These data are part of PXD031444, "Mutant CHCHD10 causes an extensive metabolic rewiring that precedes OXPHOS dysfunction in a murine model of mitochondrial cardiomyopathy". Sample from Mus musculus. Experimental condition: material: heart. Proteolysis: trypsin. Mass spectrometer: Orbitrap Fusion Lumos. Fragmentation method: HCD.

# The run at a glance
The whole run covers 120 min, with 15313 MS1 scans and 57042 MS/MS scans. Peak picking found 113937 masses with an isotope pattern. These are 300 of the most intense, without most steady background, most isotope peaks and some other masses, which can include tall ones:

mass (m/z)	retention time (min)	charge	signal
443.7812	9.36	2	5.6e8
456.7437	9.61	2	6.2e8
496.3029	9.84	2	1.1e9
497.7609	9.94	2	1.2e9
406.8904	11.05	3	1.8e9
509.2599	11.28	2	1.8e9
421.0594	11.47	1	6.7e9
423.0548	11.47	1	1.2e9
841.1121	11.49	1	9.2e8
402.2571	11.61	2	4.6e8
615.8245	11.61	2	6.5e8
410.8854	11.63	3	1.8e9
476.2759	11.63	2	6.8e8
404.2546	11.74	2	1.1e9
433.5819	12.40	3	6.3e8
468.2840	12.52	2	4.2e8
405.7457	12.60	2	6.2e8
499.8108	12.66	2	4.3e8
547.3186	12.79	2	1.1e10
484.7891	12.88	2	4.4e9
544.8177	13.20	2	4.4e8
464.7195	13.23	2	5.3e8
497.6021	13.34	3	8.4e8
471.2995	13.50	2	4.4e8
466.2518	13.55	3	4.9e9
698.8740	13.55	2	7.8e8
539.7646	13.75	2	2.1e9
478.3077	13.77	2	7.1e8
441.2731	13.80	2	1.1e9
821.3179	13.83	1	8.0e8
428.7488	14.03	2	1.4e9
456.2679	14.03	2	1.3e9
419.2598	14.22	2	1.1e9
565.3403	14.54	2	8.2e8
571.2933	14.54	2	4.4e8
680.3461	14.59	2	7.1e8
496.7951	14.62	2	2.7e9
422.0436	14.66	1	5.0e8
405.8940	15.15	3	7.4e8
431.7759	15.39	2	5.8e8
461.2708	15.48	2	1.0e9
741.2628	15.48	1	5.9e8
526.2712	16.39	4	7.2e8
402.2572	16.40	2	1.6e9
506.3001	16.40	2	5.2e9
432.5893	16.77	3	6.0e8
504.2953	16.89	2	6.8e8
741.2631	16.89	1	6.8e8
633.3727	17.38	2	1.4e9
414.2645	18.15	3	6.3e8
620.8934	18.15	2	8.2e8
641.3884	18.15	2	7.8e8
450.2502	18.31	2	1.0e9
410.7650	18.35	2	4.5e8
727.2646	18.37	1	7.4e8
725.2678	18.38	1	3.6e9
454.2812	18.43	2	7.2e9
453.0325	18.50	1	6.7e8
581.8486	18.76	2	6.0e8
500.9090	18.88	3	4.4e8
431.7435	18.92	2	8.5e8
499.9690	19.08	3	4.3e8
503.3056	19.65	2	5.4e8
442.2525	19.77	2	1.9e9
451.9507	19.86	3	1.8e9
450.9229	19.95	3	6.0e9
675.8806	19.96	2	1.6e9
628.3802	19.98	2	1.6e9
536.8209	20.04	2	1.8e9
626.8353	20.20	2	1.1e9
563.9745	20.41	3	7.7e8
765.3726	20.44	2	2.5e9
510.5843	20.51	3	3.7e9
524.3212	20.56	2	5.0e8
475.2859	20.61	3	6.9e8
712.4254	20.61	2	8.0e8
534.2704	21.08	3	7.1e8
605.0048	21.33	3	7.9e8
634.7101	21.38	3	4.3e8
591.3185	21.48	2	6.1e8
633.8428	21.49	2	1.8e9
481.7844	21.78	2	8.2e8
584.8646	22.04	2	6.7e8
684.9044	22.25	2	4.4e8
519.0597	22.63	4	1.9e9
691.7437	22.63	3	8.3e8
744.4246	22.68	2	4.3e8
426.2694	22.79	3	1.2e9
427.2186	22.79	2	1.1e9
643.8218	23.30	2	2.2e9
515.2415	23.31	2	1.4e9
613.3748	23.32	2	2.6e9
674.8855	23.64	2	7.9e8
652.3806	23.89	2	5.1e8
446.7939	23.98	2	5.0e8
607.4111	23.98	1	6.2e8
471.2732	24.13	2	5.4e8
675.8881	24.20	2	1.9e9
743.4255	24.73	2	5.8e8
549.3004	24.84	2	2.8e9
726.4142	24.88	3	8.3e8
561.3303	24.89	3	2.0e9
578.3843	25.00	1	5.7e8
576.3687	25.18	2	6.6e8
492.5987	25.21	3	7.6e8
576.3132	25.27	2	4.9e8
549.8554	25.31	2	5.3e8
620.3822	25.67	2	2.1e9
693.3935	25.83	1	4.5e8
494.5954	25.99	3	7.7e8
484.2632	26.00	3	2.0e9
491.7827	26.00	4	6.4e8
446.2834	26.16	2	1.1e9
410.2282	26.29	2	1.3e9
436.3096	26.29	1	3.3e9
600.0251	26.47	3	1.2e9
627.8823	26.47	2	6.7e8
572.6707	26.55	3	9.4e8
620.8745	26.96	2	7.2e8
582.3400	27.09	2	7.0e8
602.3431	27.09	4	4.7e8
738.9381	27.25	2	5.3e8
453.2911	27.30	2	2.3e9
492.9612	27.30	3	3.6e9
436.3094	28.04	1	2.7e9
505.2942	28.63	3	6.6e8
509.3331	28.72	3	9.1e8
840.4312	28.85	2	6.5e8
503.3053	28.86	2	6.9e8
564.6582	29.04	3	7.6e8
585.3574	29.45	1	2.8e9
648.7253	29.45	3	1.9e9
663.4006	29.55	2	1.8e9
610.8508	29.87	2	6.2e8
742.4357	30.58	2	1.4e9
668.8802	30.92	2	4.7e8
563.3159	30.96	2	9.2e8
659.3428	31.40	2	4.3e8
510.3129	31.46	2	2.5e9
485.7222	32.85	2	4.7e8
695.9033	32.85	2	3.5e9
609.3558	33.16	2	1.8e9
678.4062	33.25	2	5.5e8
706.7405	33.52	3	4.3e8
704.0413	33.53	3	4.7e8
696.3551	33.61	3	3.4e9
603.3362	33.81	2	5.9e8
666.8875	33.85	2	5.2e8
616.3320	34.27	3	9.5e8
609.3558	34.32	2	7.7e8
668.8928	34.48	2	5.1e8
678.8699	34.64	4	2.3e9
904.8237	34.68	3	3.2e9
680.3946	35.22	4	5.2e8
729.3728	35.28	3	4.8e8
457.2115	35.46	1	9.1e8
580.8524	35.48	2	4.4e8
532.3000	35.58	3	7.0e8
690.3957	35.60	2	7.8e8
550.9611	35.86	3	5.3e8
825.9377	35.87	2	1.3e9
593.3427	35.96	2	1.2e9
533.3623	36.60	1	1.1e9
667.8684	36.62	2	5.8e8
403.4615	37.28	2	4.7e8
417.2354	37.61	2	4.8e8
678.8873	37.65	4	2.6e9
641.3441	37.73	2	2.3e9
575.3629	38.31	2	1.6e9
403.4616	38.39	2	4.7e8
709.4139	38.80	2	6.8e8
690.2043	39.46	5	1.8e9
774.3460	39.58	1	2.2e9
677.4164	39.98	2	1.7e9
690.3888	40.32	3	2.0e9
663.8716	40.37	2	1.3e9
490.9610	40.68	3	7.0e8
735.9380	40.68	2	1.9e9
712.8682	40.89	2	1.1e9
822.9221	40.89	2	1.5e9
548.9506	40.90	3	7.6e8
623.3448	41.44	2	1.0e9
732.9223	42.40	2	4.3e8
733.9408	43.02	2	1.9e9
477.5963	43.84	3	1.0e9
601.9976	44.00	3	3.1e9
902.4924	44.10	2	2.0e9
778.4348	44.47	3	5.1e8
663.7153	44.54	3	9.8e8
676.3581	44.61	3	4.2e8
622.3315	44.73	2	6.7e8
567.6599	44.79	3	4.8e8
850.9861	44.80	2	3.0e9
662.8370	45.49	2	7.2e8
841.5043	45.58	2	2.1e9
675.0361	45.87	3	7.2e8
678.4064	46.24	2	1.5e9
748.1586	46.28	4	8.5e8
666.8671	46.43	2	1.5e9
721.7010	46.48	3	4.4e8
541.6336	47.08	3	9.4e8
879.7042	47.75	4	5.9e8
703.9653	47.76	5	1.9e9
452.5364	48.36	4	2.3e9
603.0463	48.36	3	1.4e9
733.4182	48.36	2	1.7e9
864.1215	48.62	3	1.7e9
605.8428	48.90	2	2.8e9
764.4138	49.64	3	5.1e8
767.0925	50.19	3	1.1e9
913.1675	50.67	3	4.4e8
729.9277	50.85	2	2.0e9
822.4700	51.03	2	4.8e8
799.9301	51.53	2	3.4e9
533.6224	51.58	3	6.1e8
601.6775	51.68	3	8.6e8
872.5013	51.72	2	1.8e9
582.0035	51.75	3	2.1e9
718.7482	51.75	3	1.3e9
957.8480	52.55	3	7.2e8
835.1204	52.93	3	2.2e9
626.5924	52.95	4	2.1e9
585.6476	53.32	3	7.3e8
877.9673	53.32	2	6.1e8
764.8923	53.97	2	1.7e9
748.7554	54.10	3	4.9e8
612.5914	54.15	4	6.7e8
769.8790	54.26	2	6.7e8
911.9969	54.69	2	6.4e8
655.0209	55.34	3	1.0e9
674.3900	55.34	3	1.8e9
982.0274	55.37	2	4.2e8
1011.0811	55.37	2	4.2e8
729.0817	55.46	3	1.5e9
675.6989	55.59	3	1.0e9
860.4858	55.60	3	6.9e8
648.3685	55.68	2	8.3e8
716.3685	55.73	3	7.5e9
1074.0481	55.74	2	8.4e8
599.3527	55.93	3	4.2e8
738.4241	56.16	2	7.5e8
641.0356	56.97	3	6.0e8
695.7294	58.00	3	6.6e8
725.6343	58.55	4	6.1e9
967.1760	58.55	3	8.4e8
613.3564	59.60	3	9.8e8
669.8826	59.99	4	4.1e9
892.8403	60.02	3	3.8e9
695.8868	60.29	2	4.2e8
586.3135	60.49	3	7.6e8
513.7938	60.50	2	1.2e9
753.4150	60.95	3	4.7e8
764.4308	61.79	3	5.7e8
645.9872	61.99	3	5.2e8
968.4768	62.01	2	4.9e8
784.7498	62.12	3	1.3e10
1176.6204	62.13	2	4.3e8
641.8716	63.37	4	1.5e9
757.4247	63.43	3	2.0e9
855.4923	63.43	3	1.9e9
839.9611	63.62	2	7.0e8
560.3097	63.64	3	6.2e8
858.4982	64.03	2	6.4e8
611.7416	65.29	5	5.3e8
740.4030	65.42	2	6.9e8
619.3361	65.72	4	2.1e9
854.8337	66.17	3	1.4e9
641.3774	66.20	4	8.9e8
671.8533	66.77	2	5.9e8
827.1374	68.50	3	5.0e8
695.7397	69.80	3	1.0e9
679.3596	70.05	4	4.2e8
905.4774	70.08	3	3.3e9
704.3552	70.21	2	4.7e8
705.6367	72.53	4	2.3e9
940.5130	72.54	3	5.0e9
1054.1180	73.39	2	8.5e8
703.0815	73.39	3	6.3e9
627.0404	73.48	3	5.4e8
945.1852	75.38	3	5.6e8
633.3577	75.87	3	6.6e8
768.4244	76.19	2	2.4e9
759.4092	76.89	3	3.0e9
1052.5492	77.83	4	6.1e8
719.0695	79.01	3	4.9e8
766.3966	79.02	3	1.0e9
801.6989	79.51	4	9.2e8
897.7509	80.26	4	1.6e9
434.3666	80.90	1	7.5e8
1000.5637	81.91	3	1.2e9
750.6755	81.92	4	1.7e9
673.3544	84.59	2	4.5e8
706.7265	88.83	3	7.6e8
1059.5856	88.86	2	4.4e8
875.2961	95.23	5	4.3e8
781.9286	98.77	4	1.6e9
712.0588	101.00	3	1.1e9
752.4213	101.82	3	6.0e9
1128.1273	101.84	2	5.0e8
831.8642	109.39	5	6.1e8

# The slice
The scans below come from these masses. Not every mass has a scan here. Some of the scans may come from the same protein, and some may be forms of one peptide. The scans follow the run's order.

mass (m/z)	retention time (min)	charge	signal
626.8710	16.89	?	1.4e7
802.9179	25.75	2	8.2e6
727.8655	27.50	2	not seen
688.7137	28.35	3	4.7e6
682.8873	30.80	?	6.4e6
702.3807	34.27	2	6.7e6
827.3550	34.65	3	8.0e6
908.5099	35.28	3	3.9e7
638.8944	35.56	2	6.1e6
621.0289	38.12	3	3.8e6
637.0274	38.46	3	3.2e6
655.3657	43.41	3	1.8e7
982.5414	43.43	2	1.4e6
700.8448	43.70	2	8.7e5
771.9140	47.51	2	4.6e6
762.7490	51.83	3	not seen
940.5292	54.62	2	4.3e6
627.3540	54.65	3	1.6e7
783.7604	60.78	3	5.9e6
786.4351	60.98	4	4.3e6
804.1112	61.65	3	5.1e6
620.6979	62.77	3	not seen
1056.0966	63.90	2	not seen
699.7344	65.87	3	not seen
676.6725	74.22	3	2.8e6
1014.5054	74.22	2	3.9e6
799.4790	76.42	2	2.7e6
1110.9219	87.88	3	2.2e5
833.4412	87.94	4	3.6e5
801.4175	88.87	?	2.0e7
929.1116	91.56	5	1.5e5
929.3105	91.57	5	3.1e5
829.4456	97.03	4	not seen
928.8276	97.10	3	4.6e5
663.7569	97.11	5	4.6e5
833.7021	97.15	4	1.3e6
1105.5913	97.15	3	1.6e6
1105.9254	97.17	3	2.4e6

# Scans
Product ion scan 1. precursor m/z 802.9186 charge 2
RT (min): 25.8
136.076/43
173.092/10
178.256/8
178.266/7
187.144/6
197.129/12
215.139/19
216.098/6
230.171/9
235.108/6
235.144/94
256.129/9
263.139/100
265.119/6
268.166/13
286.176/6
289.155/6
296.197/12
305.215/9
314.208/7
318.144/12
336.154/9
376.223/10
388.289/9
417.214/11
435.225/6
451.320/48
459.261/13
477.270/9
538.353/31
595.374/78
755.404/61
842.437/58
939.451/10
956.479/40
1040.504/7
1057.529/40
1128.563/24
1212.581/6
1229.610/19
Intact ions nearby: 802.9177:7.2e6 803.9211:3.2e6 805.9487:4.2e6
Leading candidate: YVITATNSC[+57.0215]GSK[+304.2071]
Est. probability: 0.99
Lower-ranked matches: -
Source protein: Titin (Ttn, A2ASS6)
Fragment annotation:
136.076	Imm-Y
173.092	int. TA
187.144	int. IT-CO
197.129	int. IT-H2O
215.139	int. IT
216.098	int. TN
235.144	a2
263.139	b2
268.166	int. ITA-H2O
286.176	int. ITA
296.197	int. VIT-H2O
305.215	intact tag
314.208	int. VIT
376.223	b3
451.320	y1
459.261	b4-H2O
477.270	b4
538.353	y2
595.374	y3
755.404	y4
842.437	y5
939.451	y6-NH3
956.479	y6
1040.504	y7-NH3
1057.529	y7
1128.563	y8
1212.581	y9-NH3
1229.610	y9

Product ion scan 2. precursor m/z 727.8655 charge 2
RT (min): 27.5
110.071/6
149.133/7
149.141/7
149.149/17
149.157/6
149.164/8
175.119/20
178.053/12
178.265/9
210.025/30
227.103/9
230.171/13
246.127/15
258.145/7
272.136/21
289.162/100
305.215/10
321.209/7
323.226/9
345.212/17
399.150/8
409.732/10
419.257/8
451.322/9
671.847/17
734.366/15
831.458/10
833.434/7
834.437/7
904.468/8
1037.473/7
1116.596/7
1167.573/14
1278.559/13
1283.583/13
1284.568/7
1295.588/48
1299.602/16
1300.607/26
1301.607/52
Leading candidate: [+304.2071]-NGEEVAFDNR
Est. probability: 0.99
Lower-ranked matches: -
Source protein: Titin (Ttn, A2ASS6)
Fragment annotation:
175.119	y1
272.136	y2-NH3
289.162	y2
305.215	intact tag
419.257	b1
734.366	b4
833.434	b5
834.437	b5 isotope
904.468	b6

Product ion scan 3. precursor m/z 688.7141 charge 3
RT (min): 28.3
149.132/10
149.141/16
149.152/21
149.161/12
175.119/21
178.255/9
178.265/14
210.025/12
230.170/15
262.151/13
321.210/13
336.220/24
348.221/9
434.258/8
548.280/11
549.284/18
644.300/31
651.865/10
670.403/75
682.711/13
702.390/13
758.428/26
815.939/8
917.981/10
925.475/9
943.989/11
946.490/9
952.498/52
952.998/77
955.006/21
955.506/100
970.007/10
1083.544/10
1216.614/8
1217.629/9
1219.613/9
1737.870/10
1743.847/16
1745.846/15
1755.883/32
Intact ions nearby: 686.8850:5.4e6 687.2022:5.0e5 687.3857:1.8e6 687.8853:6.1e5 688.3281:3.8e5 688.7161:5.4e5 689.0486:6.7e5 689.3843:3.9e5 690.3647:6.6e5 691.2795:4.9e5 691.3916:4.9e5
Leading candidate: [+304.2071]-EDK[+304.2071]GTYTITASNR
Est. probability: 0.99
Lower-ranked matches: -
Source protein: Titin (Ttn, A2ASS6)
Fragment annotation:
175.119	y1
434.258	b1
548.280	y5
549.284	b2
651.865	b6²⁺
682.711	p-H2O³⁺
702.390	b7²⁺
758.428	y11²⁺
815.939	y12²⁺
925.475	y8
1083.544	y10

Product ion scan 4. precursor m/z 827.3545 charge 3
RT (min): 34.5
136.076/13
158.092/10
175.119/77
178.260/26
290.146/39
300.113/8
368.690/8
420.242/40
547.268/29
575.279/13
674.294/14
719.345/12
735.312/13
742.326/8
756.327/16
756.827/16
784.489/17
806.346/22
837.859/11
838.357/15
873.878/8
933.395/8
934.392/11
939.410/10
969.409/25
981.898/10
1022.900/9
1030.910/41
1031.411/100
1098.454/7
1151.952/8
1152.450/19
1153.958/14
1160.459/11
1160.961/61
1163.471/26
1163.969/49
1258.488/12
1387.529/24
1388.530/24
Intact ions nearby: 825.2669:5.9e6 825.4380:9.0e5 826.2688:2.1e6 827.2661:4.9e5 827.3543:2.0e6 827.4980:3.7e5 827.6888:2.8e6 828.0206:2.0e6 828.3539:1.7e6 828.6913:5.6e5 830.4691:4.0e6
Leading candidate: [+304.2071]-DC[+57.0215]RLEDEC[+57.0215]EYAC[+57.0215]GVEDR
Est. probability: 0.99
Lower-ranked matches: -
Source protein: Titin (Ttn, A2ASS6)
Fragment annotation:
136.076	Imm-Y
158.092	y1-NH3
175.119	y1
290.146	y2
368.690	b3²⁺
420.242	b1
547.268	b6²⁺
575.279	y5
719.345	b3-NH3
735.312	y6
756.327	b9²⁺
756.827	b9²⁺ isotope
806.346	y7
837.859	b10²⁺
838.357	b10²⁺ isotope
969.409	y8
981.898	b13²⁺
1030.910	y16²⁺
1031.411	y16²⁺ isotope
1098.454	y9
1258.488	y10
1387.529	y11
1388.530	y11 isotope

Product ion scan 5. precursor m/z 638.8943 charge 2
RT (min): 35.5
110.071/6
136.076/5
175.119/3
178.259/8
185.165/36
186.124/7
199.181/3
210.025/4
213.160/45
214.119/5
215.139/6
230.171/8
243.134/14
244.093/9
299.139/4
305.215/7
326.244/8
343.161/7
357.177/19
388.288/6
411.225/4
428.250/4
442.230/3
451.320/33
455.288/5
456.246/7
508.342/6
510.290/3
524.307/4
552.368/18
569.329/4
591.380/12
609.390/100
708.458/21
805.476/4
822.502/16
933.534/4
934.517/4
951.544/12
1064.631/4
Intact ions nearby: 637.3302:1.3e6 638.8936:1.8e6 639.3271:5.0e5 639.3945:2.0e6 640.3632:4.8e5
Leading candidate: VIIENVGTK[+304.2071]
Est. probability: 0.99
Lower-ranked matches: -
Source protein: Titin (Ttn, A2ASS6)
Fragment annotation:
185.165	a2
186.124	int. NV-CO
213.160	b2
214.119	int. NV
215.139	int. IE-CO
243.134	int. IE
244.093	int. EN
305.215	intact tag
326.244	b3
343.161	int. ENV
357.177	int. IEN
451.320	y1
455.288	b4
456.246	int. IENV
524.307	y7-NH3²⁺
552.368	y2
569.329	b5
591.380	y3-H2O
609.390	y3
708.458	y4
805.476	y5-NH3
822.502	y5
933.534	y6-H2O
934.517	y6-NH3
951.544	y6
1064.631	y7

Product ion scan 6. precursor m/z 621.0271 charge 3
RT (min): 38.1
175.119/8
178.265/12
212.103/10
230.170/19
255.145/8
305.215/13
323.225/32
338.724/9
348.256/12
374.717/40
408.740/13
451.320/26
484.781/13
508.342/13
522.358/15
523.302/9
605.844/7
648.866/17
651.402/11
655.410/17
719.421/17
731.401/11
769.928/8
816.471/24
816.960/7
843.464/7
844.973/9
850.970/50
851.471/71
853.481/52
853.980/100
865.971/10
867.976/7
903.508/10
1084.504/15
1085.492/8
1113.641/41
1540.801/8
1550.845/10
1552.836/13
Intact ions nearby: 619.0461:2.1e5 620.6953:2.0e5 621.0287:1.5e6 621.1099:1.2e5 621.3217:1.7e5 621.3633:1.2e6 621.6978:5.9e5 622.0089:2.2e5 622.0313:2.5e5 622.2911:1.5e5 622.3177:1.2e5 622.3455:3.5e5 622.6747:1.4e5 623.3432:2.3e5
Leading candidate: [+304.2071]-TARDPISPPGPPVPR
Est. probability: 0.90
Lower-ranked matches: -
Source protein: Titin (Ttn, A2ASS6)
Fragment annotation:
175.119	y1
255.145	y2-NH3
305.215	intact tag
374.717	b4²⁺
408.740	y8²⁺
523.302	b7²⁺
648.866	b10²⁺
719.421	y7
731.401	b4-NH3
816.471	y8
903.508	y9
1113.641	y11

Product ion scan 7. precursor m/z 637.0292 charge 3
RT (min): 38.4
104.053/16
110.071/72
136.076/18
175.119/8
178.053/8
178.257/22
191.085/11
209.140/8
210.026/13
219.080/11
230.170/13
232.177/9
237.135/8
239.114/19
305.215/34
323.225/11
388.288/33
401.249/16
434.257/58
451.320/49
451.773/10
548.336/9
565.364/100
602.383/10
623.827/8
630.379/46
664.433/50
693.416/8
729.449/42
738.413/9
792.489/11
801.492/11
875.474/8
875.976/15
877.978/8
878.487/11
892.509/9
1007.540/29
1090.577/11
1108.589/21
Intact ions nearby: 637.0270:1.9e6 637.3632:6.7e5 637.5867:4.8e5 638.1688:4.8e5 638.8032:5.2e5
Leading candidate: [+304.2071]-EPVVYDTHVNK[+304.2071]
Est. probability: 0.99
Lower-ranked matches: -
Source protein: Titin (Ttn, A2ASS6)
Fragment annotation:
110.071	Imm-H
136.076	Imm-Y
209.140	int. HV-CO
237.135	int. HV
239.114	int. TH
305.215	intact tag
401.249	y4²⁺
434.257	b1
451.320	y1
451.773	y5²⁺
548.336	y2-NH3
565.364	y2
602.383	a3
630.379	b3
664.433	y3
729.449	b4
738.413	y10²⁺
801.492	y4
892.509	b5
1007.540	b6
1090.577	b7-H2O
1108.589	b7

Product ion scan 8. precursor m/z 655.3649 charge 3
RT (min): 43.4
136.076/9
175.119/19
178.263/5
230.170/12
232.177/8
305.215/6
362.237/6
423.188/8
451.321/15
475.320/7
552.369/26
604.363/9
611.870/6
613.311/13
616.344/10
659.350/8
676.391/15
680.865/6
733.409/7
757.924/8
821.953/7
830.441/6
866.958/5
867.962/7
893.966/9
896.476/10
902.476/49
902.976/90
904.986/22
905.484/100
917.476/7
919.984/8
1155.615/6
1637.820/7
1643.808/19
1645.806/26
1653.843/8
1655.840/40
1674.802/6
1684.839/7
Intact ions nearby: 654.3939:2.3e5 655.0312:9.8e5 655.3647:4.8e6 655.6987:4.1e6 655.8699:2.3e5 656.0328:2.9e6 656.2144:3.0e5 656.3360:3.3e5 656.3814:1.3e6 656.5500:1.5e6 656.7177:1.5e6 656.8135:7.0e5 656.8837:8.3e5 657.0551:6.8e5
Leading candidate: [+304.2071]-GLEEGK[+304.2071]EYQFR
Est. probability: 0.99
Lower-ranked matches: -
Source protein: Titin (Ttn, A2ASS6)
Fragment annotation:
136.076	Imm-Y
175.119	y1
305.215	intact tag
362.237	b1
475.320	b2
604.363	b3
611.870	b6²⁺
613.311	y4
616.344	y7²⁺
676.391	b7²⁺
680.865	y8²⁺
733.409	b4
757.924	b8²⁺
821.953	b9²⁺

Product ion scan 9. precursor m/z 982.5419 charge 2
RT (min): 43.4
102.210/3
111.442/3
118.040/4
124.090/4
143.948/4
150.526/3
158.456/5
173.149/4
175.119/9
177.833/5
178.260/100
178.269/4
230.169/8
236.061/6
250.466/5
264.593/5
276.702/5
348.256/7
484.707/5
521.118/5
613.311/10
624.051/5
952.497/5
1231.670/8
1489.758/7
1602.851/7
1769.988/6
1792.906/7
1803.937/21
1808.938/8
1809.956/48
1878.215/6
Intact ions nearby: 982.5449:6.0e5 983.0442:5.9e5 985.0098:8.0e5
Leading candidate: [+304.2071]-GLEEGK[+304.2071]EYQFR
Est. probability: 0.90
Lower-ranked matches: -
Source protein: Titin (Ttn, A2ASS6)
Fragment annotation:
175.119	y1
613.311	y4
1231.670	y7
1489.758	y9
1602.851	y10

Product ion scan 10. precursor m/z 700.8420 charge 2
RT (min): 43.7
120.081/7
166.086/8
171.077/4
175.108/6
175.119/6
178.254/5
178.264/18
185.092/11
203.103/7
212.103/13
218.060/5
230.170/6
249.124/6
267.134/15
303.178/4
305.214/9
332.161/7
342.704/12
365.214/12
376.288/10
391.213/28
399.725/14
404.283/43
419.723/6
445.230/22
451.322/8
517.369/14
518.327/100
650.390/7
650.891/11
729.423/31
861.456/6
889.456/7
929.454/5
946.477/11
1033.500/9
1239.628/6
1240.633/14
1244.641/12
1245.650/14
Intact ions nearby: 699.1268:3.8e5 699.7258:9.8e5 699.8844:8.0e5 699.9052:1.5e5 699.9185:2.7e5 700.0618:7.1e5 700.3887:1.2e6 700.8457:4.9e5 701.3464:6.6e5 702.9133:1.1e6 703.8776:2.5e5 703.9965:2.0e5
Leading candidate: [+304.2071]-VNPNC[+57.0215]GSTTF
Est. probability: 0.99
Lower-ranked matches: -
Source protein: Titin (Ttn, A2ASS6)
Fragment annotation:
120.081	Imm-F
166.086	y1
175.108	int. TT-CO
185.092	int. TT-H2O
203.103	int. TT
212.103	int. NP
218.060	int. C[+57.0215]G
249.124	y2-H2O
267.134	y2
305.214	intact tag
376.288	a1
404.283	b1
518.327	b2
729.423	b4
861.456	a5
889.456	b5
929.454	b6-NH3
946.477	b6
1033.500	b7

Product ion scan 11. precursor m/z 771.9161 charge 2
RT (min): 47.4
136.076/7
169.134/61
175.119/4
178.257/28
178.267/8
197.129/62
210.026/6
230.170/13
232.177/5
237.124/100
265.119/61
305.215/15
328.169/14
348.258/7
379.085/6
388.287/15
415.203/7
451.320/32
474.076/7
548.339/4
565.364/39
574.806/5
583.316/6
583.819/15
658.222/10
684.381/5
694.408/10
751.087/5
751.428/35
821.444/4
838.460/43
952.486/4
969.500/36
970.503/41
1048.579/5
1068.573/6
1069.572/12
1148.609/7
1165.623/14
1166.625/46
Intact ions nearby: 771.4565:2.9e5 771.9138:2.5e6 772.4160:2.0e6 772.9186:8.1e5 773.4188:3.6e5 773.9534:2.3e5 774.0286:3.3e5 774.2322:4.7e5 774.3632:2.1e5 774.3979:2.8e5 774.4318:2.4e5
Leading candidate: TYIPVMSGENK[+304.2071]
Est. probability: 0.99
Lower-ranked matches: -
Source protein: Titin (Ttn, A2ASS6)
Fragment annotation:
136.076	Imm-Y
169.134	int. PV-CO
197.129	int. PV
237.124	a2
265.119	b2
305.215	intact tag
328.169	int. PVM
415.203	int. PVMS
451.320	y1
548.339	y2-NH3
565.364	y2
574.806	y8-NH3²⁺
583.316	y8²⁺
694.408	y3
751.428	y4
838.460	y5
969.500	y6
970.503	y6 isotope
1068.573	y7
1165.623	y8

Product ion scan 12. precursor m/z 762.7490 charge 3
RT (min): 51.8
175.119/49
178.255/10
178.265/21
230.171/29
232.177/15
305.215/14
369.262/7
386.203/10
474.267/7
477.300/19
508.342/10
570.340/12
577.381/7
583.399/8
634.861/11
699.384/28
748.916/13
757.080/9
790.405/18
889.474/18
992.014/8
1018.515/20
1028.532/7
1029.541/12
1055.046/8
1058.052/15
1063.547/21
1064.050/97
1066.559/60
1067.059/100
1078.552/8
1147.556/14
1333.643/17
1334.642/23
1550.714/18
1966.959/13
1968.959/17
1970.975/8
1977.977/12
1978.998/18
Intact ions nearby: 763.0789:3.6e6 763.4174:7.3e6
Leading candidate: [+304.2071]-K[+304.2071]SEWEEVTNTAVER
Est. probability: 0.99
Lower-ranked matches: -
Source protein: Titin (Ttn, A2ASS6)
Fragment annotation:
175.119	y1
305.215	intact tag
369.262	b1²⁺
386.203	y3-NH3
474.267	y4
477.300	b3²⁺
570.340	b4²⁺
634.861	b5²⁺
699.384	b6²⁺
748.916	b7²⁺
790.405	y7
889.474	y8
1018.515	y9
1147.556	y10
1333.643	y11
1334.642	y11 isotope

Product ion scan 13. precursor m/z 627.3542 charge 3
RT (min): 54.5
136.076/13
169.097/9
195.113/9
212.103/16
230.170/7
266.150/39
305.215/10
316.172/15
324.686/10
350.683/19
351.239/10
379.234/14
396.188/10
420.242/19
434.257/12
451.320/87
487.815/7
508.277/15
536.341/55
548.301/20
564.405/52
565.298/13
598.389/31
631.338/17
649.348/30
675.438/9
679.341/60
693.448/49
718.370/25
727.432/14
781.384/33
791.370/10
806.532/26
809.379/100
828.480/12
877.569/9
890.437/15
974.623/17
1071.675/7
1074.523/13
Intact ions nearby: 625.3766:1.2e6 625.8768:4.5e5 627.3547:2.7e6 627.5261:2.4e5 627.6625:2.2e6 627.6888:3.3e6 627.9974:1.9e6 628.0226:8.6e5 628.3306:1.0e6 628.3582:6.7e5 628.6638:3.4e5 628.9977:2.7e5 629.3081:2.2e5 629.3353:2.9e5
Leading candidate: [+304.2071]-DQTC[+57.0215]PPAIELK[+304.2071]
Est. probability: 0.99
Lower-ranked matches: -
Source protein: Titin (Ttn, A2ASS6)
Fragment annotation:
169.097	int. PA
195.113	int. PP
266.150	int. PPA
305.215	intact tag
379.234	int. PPAI
420.242	b1
451.320	y1
487.815	y6²⁺
508.277	int. PPAIE
536.341	y7²⁺
548.301	b2
564.405	y2
631.338	b3-H2O
649.348	b3
675.438	y3-H2O
693.448	y3
781.384	a4
791.370	b4-H2O
806.532	y4
809.379	b4
877.569	y5
974.623	y6
1071.675	y7
1074.523	b7
Further peaks fit a co-eluting peptide: [+304.2071]-EMNPNYTEFK[+304.2071]/3 at m/z 627.66, with b2 565.298, y2 598.389, b3 679.341, y3 727.432, y4 828.480, b5 890.437

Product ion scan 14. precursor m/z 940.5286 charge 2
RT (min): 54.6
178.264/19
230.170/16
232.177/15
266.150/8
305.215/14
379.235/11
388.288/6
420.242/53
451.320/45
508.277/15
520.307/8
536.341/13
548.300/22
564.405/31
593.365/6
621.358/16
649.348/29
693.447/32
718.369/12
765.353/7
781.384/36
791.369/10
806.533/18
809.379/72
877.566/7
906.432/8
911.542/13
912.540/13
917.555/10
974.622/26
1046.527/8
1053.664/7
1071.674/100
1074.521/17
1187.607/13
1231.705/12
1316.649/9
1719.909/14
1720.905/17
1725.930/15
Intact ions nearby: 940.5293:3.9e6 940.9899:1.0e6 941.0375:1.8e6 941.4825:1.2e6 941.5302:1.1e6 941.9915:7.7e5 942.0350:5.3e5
The same neutral mass as scan 13, in a different charge state and at about the same time. The peaks in common include scan 13's y1, y2, y3, y4, y5, y6, y7 and y7²⁺.
Leading candidate: [+304.2071]-DQTC[+57.0215]PPAIELK[+304.2071]
Est. probability: 0.99
Lower-ranked matches: -
Source protein: Titin (Ttn, A2ASS6)
Fragment annotation:
266.150	int. PPA
305.215	intact tag
379.235	int. PPAI
420.242	b1
451.320	y1
508.277	int. PPAIE
520.307	a2
536.341	y7²⁺
548.300	b2
564.405	y2
621.358	a3
649.348	b3
693.447	y3
781.384	a4
791.369	b4-H2O
806.533	y4
809.379	b4
877.566	y5
906.432	b5
974.622	y6
1046.527	a7
1053.664	y7-H2O
1071.674	y7
1074.521	b7
1187.607	b8
1231.705	y8
1316.649	b9

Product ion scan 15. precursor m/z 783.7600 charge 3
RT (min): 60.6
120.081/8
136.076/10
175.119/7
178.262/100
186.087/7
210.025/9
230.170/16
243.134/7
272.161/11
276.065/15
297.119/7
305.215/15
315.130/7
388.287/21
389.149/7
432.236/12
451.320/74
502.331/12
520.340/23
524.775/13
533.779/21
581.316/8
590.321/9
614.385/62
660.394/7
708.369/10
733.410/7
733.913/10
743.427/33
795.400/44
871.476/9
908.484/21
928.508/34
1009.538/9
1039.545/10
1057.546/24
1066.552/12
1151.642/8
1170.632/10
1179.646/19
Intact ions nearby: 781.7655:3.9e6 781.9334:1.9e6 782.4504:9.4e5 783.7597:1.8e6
Leading candidate: SK[+304.2071]C[+57.0215]DITGLIEGQEYK[+304.2071]
Est. probability: 0.99
Lower-ranked matches: -
Source protein: Titin (Ttn, A2ASS6)
Fragment annotation:
136.076	Imm-Y
186.087	int. GQ
243.134	int. IE
272.161	int. ITG
276.065	int. C[+57.0215]D
297.119	int. EGQ-H2O
305.215	intact tag
315.130	int. EGQ
389.149	int. C[+57.0215]DI
451.320	y1
502.331	b2-H2O
520.340	b2
524.775	b7-H2O²⁺
533.779	b7²⁺
581.316	b8-H2O²⁺
590.321	b8²⁺
614.385	y2
708.369	int. K[+304.2071]C[+57.0215]D
743.427	y3
795.400	b4
871.476	y4
908.484	b5
928.508	y5
1009.538	b6
1039.545	y6-H2O
1057.546	y6
1066.552	b7
1151.642	a8
1170.632	y7
1179.646	b8

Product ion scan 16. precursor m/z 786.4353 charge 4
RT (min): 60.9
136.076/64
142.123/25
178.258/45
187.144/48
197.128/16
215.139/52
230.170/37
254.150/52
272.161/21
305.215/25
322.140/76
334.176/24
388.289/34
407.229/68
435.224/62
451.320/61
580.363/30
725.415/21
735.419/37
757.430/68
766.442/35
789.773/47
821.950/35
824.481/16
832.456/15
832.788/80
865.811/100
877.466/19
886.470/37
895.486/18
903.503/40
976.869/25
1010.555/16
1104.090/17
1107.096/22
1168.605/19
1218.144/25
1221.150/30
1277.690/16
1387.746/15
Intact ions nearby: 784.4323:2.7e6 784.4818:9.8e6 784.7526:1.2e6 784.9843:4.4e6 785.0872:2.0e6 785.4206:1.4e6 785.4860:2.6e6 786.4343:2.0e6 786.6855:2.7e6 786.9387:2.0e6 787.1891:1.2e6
Leading candidate: ITGYIVEYK[+304.2071]EEGK[+304.2071]EEWEK[+304.2071]
Est. probability: 0.99
Lower-ranked matches: -
Source protein: Titin (Ttn, A2ASS6)
Fragment annotation:
136.076	Imm-Y
187.144	a2
197.128	b2-H2O
215.139	b2
254.150	b3-H2O
272.161	b3
305.215	intact tag
322.140	int. TGY
334.176	int. GYI
407.229	a4
435.224	b4
451.320	y1
580.363	y2
725.415	int. EYK[+304.2071]
735.419	y10³⁺
757.430	y7²⁺
766.442	y3
789.773	y11³⁺
821.950	y8²⁺
824.481	int. VEYK[+304.2071]
832.788	y12³⁺
865.811	y13³⁺
877.466	y4-H2O
886.470	y9²⁺
895.486	y4
903.503	y14³⁺
976.869	y16³⁺
1010.555	y17³⁺

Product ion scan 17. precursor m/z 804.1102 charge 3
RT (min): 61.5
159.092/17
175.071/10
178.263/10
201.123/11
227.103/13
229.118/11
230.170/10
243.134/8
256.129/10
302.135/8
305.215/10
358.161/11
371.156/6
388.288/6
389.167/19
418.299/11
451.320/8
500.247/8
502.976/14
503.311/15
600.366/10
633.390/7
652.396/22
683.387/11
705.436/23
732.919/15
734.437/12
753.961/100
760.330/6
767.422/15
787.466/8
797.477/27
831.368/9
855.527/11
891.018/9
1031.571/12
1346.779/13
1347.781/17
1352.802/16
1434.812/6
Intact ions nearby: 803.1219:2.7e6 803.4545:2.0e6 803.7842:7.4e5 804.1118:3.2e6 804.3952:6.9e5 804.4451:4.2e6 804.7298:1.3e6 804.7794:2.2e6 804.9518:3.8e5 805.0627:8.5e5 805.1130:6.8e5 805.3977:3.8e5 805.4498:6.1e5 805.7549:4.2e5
Leading candidate: SSVDLEWSPPLK[+304.2071]DGGSK[+304.2071]
Est. probability: 0.99
Lower-ranked matches: -
Source protein: Titin (Ttn, A2ASS6)
Fragment annotation:
159.092	Imm-W
175.071	b2
201.123	int. DL-CO
229.118	int. DL
243.134	int. LE
256.129	b3-H2O
302.135	int. SVD
305.215	intact tag
358.161	int. DLE
371.156	b4-H2O
389.167	b4
451.320	y1
600.366	y6²⁺
652.396	y4
705.436	y8²⁺
753.961	y9²⁺
767.422	y5
797.477	y10²⁺
855.527	int. PPLK[+304.2071]D

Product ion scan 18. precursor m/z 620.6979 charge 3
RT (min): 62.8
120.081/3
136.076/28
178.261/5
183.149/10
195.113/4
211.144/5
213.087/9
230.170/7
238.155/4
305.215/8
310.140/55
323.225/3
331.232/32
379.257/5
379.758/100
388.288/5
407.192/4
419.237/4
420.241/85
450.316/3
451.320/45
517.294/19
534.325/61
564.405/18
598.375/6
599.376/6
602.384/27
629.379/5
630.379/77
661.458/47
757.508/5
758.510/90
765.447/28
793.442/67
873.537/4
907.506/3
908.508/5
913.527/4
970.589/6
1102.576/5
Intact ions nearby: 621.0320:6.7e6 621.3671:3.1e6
Leading candidate: [+304.2071]-DPIYPPDPPIK[+304.2071]
Est. probability: 0.99
Lower-ranked matches: -
Source protein: Titin (Ttn, A2ASS6)
Fragment annotation:
136.076	Imm-Y
183.149	int. PI-CO
195.113	int. PP
211.144	int. PI
213.087	int. PD
305.215	intact tag
310.140	int. PPD
331.232	y3²⁺
379.758	y4²⁺
407.192	int. PPDP
420.241	b1
451.320	y1
517.294	b2
534.325	y7²⁺
564.405	y2
602.384	a3
630.379	b3
661.458	y3
758.510	y4
765.447	a4
793.442	b4
873.537	y5
970.589	y6
1102.576	b7

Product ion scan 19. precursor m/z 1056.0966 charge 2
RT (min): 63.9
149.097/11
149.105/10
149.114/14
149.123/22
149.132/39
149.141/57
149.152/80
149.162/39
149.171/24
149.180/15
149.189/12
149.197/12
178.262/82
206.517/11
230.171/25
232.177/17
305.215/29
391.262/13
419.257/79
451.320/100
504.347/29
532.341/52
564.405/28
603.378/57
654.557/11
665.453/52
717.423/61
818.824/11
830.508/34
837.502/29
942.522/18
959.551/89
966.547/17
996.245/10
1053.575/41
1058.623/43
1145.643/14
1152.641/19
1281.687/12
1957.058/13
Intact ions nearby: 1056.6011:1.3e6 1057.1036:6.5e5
Leading candidate: [+304.2071]-NLANLEVSEGDTIK[+304.2071]
Est. probability: 0.99
Lower-ranked matches: -
Source protein: Titin (Ttn, A2ASS6)
Fragment annotation:
305.215	intact tag
391.262	a1
419.257	b1
451.320	y1
504.347	a2
532.341	b2
564.405	y2
603.378	b3
665.453	y3
717.423	b4
830.508	b5
837.502	y5
942.522	b6-NH3
959.551	b6
966.547	y6
1053.575	y7
1058.623	b7
1145.643	b8
1152.641	y8
1281.687	y9

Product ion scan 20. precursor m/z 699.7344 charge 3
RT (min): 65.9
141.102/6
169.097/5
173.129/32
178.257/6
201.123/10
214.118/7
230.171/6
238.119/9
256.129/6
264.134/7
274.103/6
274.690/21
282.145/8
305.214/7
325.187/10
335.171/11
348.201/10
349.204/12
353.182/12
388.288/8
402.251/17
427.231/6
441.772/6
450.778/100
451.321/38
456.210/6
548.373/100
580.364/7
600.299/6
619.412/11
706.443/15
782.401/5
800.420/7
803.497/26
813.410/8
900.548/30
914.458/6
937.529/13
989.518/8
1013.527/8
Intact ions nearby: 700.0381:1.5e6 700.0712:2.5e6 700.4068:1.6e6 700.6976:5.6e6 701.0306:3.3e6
Leading candidate: SISGEINVNVIAPPSAPK[+304.2071]
Est. probability: 0.99
Lower-ranked matches: -
Source protein: Titin (Ttn, A2ASS6)
Fragment annotation:
141.102	int. AP-CO
169.097	int. AP
173.129	a2
201.123	b2
214.118	int. NV
238.119	int. PSA-H2O
256.129	int. PSA
264.134	int. PPS-H2O
274.103	int. SGE
274.690	y2²⁺
282.145	int. PPS
305.214	intact tag
353.182	int. APPS
402.251	y5²⁺
427.231	int. NVNV
441.772	y6-H2O²⁺
450.778	y6²⁺
451.321	y1
456.210	b5-H2O
548.373	y2
619.412	y3
706.443	y4
782.401	b8-H2O
800.420	b8
803.497	y5
900.548	y6
914.458	b9
1013.527	b10

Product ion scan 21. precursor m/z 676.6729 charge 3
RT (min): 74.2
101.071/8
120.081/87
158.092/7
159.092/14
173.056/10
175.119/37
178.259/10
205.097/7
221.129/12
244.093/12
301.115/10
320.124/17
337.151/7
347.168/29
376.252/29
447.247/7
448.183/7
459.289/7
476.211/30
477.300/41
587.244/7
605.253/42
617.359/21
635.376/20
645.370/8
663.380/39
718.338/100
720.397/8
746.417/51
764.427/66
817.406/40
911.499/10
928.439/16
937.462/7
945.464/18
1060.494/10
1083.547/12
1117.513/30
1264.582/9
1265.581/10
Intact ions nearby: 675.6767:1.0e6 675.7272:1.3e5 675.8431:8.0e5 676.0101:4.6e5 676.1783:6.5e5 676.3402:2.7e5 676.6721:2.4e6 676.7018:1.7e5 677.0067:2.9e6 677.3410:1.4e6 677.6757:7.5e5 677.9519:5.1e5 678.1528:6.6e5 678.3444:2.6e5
Leading candidate: [+304.2071]-ATWTFGDQVLEEGDR
Est. probability: 0.99
Lower-ranked matches: -
Source protein: Titin (Ttn, A2ASS6)
Fragment annotation:
101.071	Imm-Q
120.081	Imm-F
158.092	y1-NH3
159.092	Imm-W
173.056	int. GD
175.119	y1
205.097	int. FG
244.093	int. DQ
301.115	int. GDQ
320.124	int. FGD
347.168	y3
376.252	b1
448.183	int. FGDQ
459.289	b2-H2O
476.211	y4
477.300	b2
587.244	y5-H2O
605.253	y5
645.370	b3-H2O
663.380	b3
718.338	y6
746.417	b4-H2O
764.427	b4
817.406	y7
911.499	b5
928.439	y8-NH3
945.464	y8
1060.494	y9
1083.547	b7
1117.513	y10
1264.582	y11
1265.581	y11 isotope

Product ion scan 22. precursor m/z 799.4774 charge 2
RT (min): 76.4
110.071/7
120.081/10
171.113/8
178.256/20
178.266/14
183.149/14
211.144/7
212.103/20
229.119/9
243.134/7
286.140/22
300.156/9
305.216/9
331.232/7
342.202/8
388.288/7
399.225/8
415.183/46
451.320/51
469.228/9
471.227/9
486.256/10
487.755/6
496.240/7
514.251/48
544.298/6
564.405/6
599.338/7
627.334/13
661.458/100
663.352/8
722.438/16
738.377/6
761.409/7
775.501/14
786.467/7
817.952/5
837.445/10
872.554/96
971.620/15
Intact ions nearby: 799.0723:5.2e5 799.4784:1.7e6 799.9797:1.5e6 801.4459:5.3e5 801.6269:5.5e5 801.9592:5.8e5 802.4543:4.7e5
Leading candidate: DGLEVIVPNPIK[+304.2071]
Est. probability: 0.99
Lower-ranked matches: -
Source protein: Titin (Ttn, A2ASS6)
Fragment annotation:
171.113	int. GL
183.149	int. PI-CO
211.144	int. PI
212.103	int. PN
229.119	int. EV
243.134	int. LE
286.140	b3
300.156	int. GLE
305.216	intact tag
342.202	int. LEV
399.225	int. GLEV
415.183	b4
451.320	y1
486.256	a5
496.240	b5-H2O
514.251	b5
564.405	y2
599.338	a6
627.334	b6
661.458	y3
775.501	y4
872.554	y5
971.620	y6

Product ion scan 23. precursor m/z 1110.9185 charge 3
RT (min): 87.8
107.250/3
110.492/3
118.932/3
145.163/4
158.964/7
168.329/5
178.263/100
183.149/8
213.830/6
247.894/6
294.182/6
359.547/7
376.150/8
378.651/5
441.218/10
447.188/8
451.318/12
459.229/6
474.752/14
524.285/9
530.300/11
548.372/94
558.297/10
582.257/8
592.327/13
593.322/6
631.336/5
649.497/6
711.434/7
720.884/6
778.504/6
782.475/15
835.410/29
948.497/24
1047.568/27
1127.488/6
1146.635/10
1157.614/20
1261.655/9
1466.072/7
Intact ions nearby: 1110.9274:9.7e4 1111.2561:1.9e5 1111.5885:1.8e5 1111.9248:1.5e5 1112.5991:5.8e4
Leading candidate: [+304.2071]-TADQDLVVDAGQPLTM[+15.9949]VVPYDAYPK[+304.2071]
Est. probability: 0.90
Lower-ranked matches: -
Source protein: Titin (Ttn, A2ASS6)
Fragment annotation:
376.150	int. PYD
447.188	int. PYDA
451.318	y1
459.229	int. PLTM[+15.9949]
548.372	y2
558.297	int. PLTM[+15.9949]V
592.327	b3
711.434	y3
782.475	y4
835.410	b5
948.497	b6
1047.568	b7
1146.635	b8
1157.614	y7
1261.655	b9

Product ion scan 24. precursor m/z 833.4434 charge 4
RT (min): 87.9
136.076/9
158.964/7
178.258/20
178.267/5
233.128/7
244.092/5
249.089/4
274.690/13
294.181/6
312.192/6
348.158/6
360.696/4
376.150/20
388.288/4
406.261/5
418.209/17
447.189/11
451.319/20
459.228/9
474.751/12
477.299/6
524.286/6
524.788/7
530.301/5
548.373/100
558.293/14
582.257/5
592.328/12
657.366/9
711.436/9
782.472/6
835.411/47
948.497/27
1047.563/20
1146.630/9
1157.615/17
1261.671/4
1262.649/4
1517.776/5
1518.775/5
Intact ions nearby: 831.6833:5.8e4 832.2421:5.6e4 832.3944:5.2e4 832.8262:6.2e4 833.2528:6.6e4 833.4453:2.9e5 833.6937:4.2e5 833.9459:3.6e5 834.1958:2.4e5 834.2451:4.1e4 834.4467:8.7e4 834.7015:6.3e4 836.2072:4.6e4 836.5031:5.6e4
Same neutral mass as scan 23, in a different charge state and at about the same time. Shared peaks include that scan's b6, b7, b8, y1, y2, y3, y4 and y7.
Leading candidate: [+304.2071]-TADQDLVVDAGQPLTM[+15.9949]VVPYDAYPK[+304.2071]
Est. probability: 0.99
Lower-ranked matches: -
Source protein: Titin (Ttn, A2ASS6)
Fragment annotation:
136.076	Imm-Y
244.092	int. DQ
249.089	int. TM[+15.9949]
274.690	y2²⁺
294.181	int. PLT-H2O
312.192	int. PLT
348.158	int. TM[+15.9949]V
376.150	int. PYD
406.261	b1
447.189	int. PYDA
451.319	y1
459.228	int. PLTM[+15.9949]
477.299	b2
548.373	y2
558.293	int. PLTM[+15.9949]V
592.328	b3
657.366	int. PLTM[+15.9949]VV
711.436	y3
782.472	y4
835.411	b5
948.497	b6
1047.563	b7
1146.630	b8
1157.615	y7
1517.776	b12
1518.775	b12 isotope

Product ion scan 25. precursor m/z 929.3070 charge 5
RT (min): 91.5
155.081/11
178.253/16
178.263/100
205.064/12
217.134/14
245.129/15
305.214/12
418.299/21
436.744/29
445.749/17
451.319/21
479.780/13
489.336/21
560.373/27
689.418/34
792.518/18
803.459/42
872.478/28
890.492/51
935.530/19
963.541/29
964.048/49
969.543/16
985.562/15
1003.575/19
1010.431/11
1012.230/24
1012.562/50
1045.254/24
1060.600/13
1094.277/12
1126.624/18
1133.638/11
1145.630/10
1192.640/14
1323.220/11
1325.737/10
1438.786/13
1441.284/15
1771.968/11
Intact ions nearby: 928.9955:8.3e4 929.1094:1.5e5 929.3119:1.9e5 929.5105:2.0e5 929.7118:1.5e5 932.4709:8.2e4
Leading candidate: [+304.2071]-IAAENSIGM[+15.9949]GPFVETPN[+0.9840]ALVIRDPITVPERPEDLEVK[+304.2071]
Est. probability: 0.25
Lower-ranked matches: [+304.2071]-IAAENSIGM[+15.9949]GPFVETPNALVIR[+0.9840]DPITVPERPEDLEVK[+304.2071] (confidence 0.05)
Localization is not certain.
Source protein: Titin (Ttn, A2ASS6), if the peptide is right
Fragment annotation for the first candidate:
155.081	int. GP
205.064	int. GM[+15.9949]
217.134	int. PF-CO
245.129	int. PF
305.214	intact tag
418.299	b1
451.319	y1
489.336	b2
560.373	b3
689.418	b4
792.518	y4
803.459	b5
872.478	b6-H2O
890.492	b6
963.541	y14²⁺
964.048	y14²⁺ isotope
969.543	y23³⁺
985.562	b7-H2O
1003.575	b7
1012.562	y24³⁺
1060.600	b8
1133.638	y7

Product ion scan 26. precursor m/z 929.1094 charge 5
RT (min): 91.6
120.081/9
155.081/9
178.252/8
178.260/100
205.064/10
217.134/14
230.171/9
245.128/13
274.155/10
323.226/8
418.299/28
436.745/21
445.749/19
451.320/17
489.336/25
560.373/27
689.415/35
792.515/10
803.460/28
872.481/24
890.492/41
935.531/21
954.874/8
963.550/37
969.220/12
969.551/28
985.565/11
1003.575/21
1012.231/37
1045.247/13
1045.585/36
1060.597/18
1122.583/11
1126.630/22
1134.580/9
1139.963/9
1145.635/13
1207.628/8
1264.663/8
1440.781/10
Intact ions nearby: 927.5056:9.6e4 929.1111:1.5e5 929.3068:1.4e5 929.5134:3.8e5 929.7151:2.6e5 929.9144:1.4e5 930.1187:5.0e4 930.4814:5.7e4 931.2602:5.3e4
Leading candidate: [+304.2071]-IAAENSIGM[+15.9949]GPFVETPNALVIRDPITVPERPEDLEVK[+304.2071]
Est. probability: 0.90
Lower-ranked matches: -
Source protein: Titin (Ttn, A2ASS6)
Fragment annotation:
120.081	Imm-F
155.081	int. GP
205.064	int. GM[+15.9949]
217.134	int. PF-CO
245.128	int. PF
418.299	b1
451.320	y1
489.336	b2
560.373	b3
689.415	b4
792.515	y4
803.460	b5
872.481	b6-H2O
890.492	b6
935.531	y22³⁺
963.550	y14²⁺
969.220	y23³⁺
969.551	y23³⁺ isotope
985.565	b7-H2O
1003.575	b7
1012.231	y24³⁺
1045.247	y25³⁺
1045.585	y25³⁺ isotope
1060.597	b8
1126.630	y27³⁺
1145.635	y28³⁺
1207.628	b9
1264.663	b10

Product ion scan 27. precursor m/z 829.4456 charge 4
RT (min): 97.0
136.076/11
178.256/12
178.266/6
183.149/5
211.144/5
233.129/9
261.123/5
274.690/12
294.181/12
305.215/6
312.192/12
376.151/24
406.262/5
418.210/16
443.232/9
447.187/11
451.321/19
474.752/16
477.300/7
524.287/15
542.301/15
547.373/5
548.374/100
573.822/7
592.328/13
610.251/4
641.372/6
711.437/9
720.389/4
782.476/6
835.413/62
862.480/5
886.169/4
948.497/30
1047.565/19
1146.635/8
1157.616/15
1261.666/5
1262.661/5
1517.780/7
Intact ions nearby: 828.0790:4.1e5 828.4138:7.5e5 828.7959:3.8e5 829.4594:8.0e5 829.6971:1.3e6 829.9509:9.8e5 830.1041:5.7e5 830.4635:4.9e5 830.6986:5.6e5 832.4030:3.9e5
Relative to scan 23, the neutral mass is about 15.98 Da lighter. Shared peaks include scan 23's b7, b8, b9, y1, y2, y3, y4 and y7.
Leading candidate: [+304.2071]-TADQDLVVDAGQPLTMVVPYDAYPK[+304.2071]
Est. probability: 0.99
Lower-ranked matches: -
Source protein: Titin (Ttn, A2ASS6)
Fragment annotation:
136.076	Imm-Y
183.149	int. PL-CO
211.144	int. PL
233.129	int. PY-CO
261.123	int. PY
274.690	y2²⁺
294.181	int. PLT-H2O
305.215	intact tag
312.192	int. PLT
376.151	int. PYD
406.262	b1
443.232	int. PLTM
447.187	int. PYDA
451.321	y1
477.300	b2
542.301	int. PLTMV
548.374	y2
592.328	b3
610.251	int. PYDAY
641.372	int. PLTMVV
711.437	y3
720.389	b4
782.476	y4
835.413	b5
948.497	b6
1047.565	b7
1146.635	b8
1157.616	y7
1261.666	b9
1262.661	b9 isotope
1517.780	b12

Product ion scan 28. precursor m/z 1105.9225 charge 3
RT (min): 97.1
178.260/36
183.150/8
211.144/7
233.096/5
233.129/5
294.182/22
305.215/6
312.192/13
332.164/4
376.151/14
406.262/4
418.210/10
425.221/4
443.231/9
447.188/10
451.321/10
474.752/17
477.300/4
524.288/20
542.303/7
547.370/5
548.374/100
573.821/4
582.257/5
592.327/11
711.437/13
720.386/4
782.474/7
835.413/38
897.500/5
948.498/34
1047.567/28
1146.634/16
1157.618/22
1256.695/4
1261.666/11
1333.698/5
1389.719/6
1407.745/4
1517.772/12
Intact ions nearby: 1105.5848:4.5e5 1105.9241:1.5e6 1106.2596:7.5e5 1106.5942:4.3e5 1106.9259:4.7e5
Leading candidate: [+304.2071]-TADQDLVVDAGQPLTMVVPYDAYPK[+304.2071] via the M+1 peak
Est. probability: 0.99
Lower-ranked matches: -
Source protein: Titin (Ttn, A2ASS6)
Fragment annotation:
183.150	int. PL-CO
211.144	int. PL
233.096	int. TM
294.182	int. PLT-H2O
305.215	intact tag
312.192	int. PLT
332.164	int. TMV
376.151	int. PYD
406.262	b1
443.231	int. PLTM
447.188	int. PYDA
451.321	y1
477.300	b2
542.303	int. PLTMV
548.374	y2
592.327	b3
711.437	y3
720.386	b4
782.474	y4
835.413	b5
897.500	y5
948.498	b6
1047.567	b7
1146.634	b8
1157.618	y7
1256.695	y8
1261.666	b9
1389.719	b11
1517.772	b12

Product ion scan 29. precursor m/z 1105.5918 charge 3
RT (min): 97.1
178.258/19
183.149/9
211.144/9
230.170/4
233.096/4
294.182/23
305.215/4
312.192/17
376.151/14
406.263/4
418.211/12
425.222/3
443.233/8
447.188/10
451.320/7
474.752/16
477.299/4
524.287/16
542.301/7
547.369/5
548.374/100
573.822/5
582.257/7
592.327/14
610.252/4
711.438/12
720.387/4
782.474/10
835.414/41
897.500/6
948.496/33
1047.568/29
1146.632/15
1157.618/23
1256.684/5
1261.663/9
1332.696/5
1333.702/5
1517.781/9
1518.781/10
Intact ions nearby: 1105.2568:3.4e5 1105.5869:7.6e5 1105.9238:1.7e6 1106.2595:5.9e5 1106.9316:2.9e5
Same neutral mass as scan 27, in a different charge state and at about the same time. Shared peaks include that scan's b8, b9, b12, y1, y2, y3, y4 and y7.
Leading candidate: [+304.2071]-TADQDLVVDAGQPLTMVVPYDAYPK[+304.2071]
Est. probability: 0.99
Lower-ranked matches: -
Source protein: Titin (Ttn, A2ASS6)
Fragment annotation:
183.149	int. PL-CO
211.144	int. PL
233.096	int. TM
294.182	int. PLT-H2O
305.215	intact tag
312.192	int. PLT
376.151	int. PYD
406.263	b1
443.233	int. PLTM
447.188	int. PYDA
451.320	y1
477.299	b2
542.301	int. PLTMV
548.374	y2
592.327	b3
610.252	int. PYDAY
711.438	y3
720.387	b4
782.474	y4
835.414	b5
897.500	y5
948.496	b6
1047.568	b7
1146.632	b8
1157.618	y7
1256.684	y8
1261.663	b9
1332.696	b10
1333.702	b10 isotope
1517.781	b12
1518.781	b12 isotope

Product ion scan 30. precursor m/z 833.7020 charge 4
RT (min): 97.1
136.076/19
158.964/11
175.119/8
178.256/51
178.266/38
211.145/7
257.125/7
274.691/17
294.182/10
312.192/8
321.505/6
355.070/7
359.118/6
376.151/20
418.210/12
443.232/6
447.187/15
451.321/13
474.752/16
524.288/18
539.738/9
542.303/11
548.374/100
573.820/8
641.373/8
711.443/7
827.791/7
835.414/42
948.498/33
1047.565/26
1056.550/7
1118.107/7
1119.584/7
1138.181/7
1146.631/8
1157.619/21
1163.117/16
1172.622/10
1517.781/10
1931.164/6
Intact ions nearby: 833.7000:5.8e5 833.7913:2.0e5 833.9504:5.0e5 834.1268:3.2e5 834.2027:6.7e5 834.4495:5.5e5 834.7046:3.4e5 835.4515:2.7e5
Leading candidate: [+304.2071]-TADQDLVVDAGQPLTM[+15.9949]VVPYDAYPK[+304.2071] via the M+1 peak
Est. probability: 0.75
Lower-ranked matches: [+304.2071]-TADQDLVVDAGQP[+15.9949]LTMVVPYDAYPK[+304.2071] via the M+1 peak (confidence 0.15)
Localization is not certain.
Source protein: Titin (Ttn, A2ASS6)
Fragment annotation for the first candidate:
136.076	Imm-Y
211.145	int. PL
257.125	int. AGQ
274.691	y2²⁺
294.182	int. PLT-H2O
312.192	int. PLT
359.118	int. DQD
376.151	int. PYD
443.232	int. M[+15.9949]VVP
447.187	int. PYDA
451.321	y1
548.374	y2
711.443	y3
835.414	b5
948.498	b6
1047.565	b7
1146.631	b8
1157.619	y7
1517.781	b12

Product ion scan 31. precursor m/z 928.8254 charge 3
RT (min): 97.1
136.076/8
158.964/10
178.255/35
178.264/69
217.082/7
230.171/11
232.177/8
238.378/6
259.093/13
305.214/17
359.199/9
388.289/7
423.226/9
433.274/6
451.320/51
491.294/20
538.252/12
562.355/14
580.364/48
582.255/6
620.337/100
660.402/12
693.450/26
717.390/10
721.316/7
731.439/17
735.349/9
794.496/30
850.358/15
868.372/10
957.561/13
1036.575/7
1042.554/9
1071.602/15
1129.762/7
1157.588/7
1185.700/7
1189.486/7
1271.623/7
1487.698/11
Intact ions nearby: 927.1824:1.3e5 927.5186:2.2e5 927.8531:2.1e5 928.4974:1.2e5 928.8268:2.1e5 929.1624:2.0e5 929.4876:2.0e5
Leading candidate: [+304.2071]-WEPPLDDGGSEIINYTLEK[+304.2071]
Est. probability: 0.99
Lower-ranked matches: -
Source protein: Titin (Ttn, A2ASS6)
Fragment annotation:
136.076	Imm-Y
217.082	int. SE
305.214	intact tag
423.226	int. PPLD
451.320	y1
491.294	b1
538.252	int. PPLDD
562.355	y2-H2O
580.364	y2
620.337	b2
693.450	y3
717.390	b3
794.496	y4
957.561	y5
1042.554	b6
1071.602	y6
1157.588	b7
1271.623	b9
1487.698	b11

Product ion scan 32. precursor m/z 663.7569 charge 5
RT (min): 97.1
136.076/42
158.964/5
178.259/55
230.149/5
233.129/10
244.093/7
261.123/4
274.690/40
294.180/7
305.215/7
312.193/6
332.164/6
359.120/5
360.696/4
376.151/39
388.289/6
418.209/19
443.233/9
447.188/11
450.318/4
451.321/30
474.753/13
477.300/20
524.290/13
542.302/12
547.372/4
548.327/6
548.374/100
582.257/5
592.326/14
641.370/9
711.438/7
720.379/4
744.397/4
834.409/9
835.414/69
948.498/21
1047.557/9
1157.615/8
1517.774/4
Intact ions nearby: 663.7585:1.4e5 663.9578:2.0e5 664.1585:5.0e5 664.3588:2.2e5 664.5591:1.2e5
The same neutral mass as scan 27, in a different charge state and at about the same time. Shared peaks include that scan's b6, b7, b12, y1, y2, y2²⁺, y3 and y7.
Leading candidate: [+304.2071]-TADQDLVVDAGQPLTMVVPYDAYPK[+304.2071]
Est. probability: 0.90
Lower-ranked matches: -
Source protein: Titin (Ttn, A2ASS6)
Fragment annotation:
136.076	Imm-Y
233.129	int. PY-CO
244.093	int. DQ
261.123	int. PY
274.690	y2²⁺
294.180	int. PLT-H2O
305.215	intact tag
312.193	int. PLT
332.164	int. TMV
359.120	int. DQD
376.151	int. PYD
443.233	int. PLTM
447.188	int. PYDA
451.321	y1
477.300	b2
542.302	int. PLTMV
548.374	y2
592.326	b3
641.370	int. PLTMVV
711.438	y3
720.379	b4
835.414	b5
948.498	b6
1047.557	b7
1157.615	y7
1517.774	b12

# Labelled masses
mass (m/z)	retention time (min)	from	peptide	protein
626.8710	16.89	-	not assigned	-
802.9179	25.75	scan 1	YVITATNSC[+57.0215]GSK[+304.2071]	Ttn
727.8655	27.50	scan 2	[+304.2071]-NGEEVAFDNR	Ttn
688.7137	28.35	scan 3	[+304.2071]-EDK[+304.2071]GTYTITASNR	Ttn
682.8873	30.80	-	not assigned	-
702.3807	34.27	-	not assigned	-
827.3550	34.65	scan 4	[+304.2071]-DC[+57.0215]RLEDEC[+57.0215]EYAC[+57.0215]GVEDR	Ttn
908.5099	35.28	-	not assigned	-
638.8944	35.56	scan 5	VIIENVGTK[+304.2071]	Ttn
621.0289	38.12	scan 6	[+304.2071]-TARDPISPPGPPVPR	Ttn
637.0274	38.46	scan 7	[+304.2071]-EPVVYDTHVNK[+304.2071]	Ttn
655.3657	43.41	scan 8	[+304.2071]-GLEEGK[+304.2071]EYQFR	Ttn
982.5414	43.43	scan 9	[+304.2071]-GLEEGK[+304.2071]EYQFR	Ttn
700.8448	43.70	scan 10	[+304.2071]-VNPNC[+57.0215]GSTTF	Ttn
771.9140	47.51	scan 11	TYIPVMSGENK[+304.2071]	Ttn
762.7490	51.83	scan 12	[+304.2071]-K[+304.2071]SEWEEVTNTAVER	Ttn
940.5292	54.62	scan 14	[+304.2071]-DQTC[+57.0215]PPAIELK[+304.2071]	Ttn
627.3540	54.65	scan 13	[+304.2071]-DQTC[+57.0215]PPAIELK[+304.2071]	Ttn
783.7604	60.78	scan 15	SK[+304.2071]C[+57.0215]DITGLIEGQEYK[+304.2071]	Ttn
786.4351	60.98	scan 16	ITGYIVEYK[+304.2071]EEGK[+304.2071]EEWEK[+304.2071]	Ttn
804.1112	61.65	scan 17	SSVDLEWSPPLK[+304.2071]DGGSK[+304.2071]	Ttn
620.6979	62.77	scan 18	[+304.2071]-DPIYPPDPPIK[+304.2071]	Ttn
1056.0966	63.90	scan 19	[+304.2071]-NLANLEVSEGDTIK[+304.2071]	Ttn
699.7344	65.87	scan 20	SISGEINVNVIAPPSAPK[+304.2071]	Ttn
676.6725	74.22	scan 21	[+304.2071]-ATWTFGDQVLEEGDR	Ttn
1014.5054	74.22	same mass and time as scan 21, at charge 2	[+304.2071]-ATWTFGDQVLEEGDR	Ttn
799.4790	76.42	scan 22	DGLEVIVPNPIK[+304.2071]	Ttn
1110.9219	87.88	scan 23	[+304.2071]-TADQDLVVDAGQPLTM[+15.9949]VVPYDAYPK[+304.2071]	Ttn
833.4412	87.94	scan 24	[+304.2071]-TADQDLVVDAGQPLTM[+15.9949]VVPYDAYPK[+304.2071]	Ttn
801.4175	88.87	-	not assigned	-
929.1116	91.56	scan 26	[+304.2071]-IAAENSIGM[+15.9949]GPFVETPNALVIRDPITVPERPEDLEVK[+304.2071]	Ttn
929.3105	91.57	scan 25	[+304.2071]-IAAENSIGM[+15.9949]GPFVETPN[+0.9840]ALVIRDPITVPERPEDLEVK[+304.2071] (only a guess)	Ttn, if the peptide is right
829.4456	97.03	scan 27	[+304.2071]-TADQDLVVDAGQPLTMVVPYDAYPK[+304.2071]	Ttn
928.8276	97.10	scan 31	[+304.2071]-WEPPLDDGGSEIINYTLEK[+304.2071]	Ttn
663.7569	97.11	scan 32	[+304.2071]-TADQDLVVDAGQPLTMVVPYDAYPK[+304.2071]	Ttn
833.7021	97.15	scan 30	[+304.2071]-TADQDLVVDAGQPLTM[+15.9949]VVPYDAYPK[+304.2071] via the M+1 peak (site uncertain)	Ttn
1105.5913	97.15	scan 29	[+304.2071]-TADQDLVVDAGQPLTMVVPYDAYPK[+304.2071]	Ttn
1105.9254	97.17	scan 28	[+304.2071]-TADQDLVVDAGQPLTMVVPYDAYPK[+304.2071] via the M+1 peak	Ttn

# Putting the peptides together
- Scans 1, 2, 3, 4, 5, 6, 7, 8, 9, 10, 11, 12, 13, 14, 15, 16, 17, 18, 19, 20, 21, 22, 23, 24, 26, 27, 28, 29, 30, 31 and 32: 23 peptides of Titin (Ttn, A2ASS6). These scans cover residues 14257-14270, 14558-14567, 14672-14688, 14793-14817, 15191-15202, 15215-15229, 15264-15281, 16314-16324, 16432-16442, 16611-16629, 16784-16798, 16939-16947, 16963-16974, 17041-17055, 17259-17271, 17332-17345, 17750-17759, 17796-17806, 17902-17912, 17951-17961, 18224-18258 and 18479-18515 of its 35213 residues. Scan 25 may belong here too.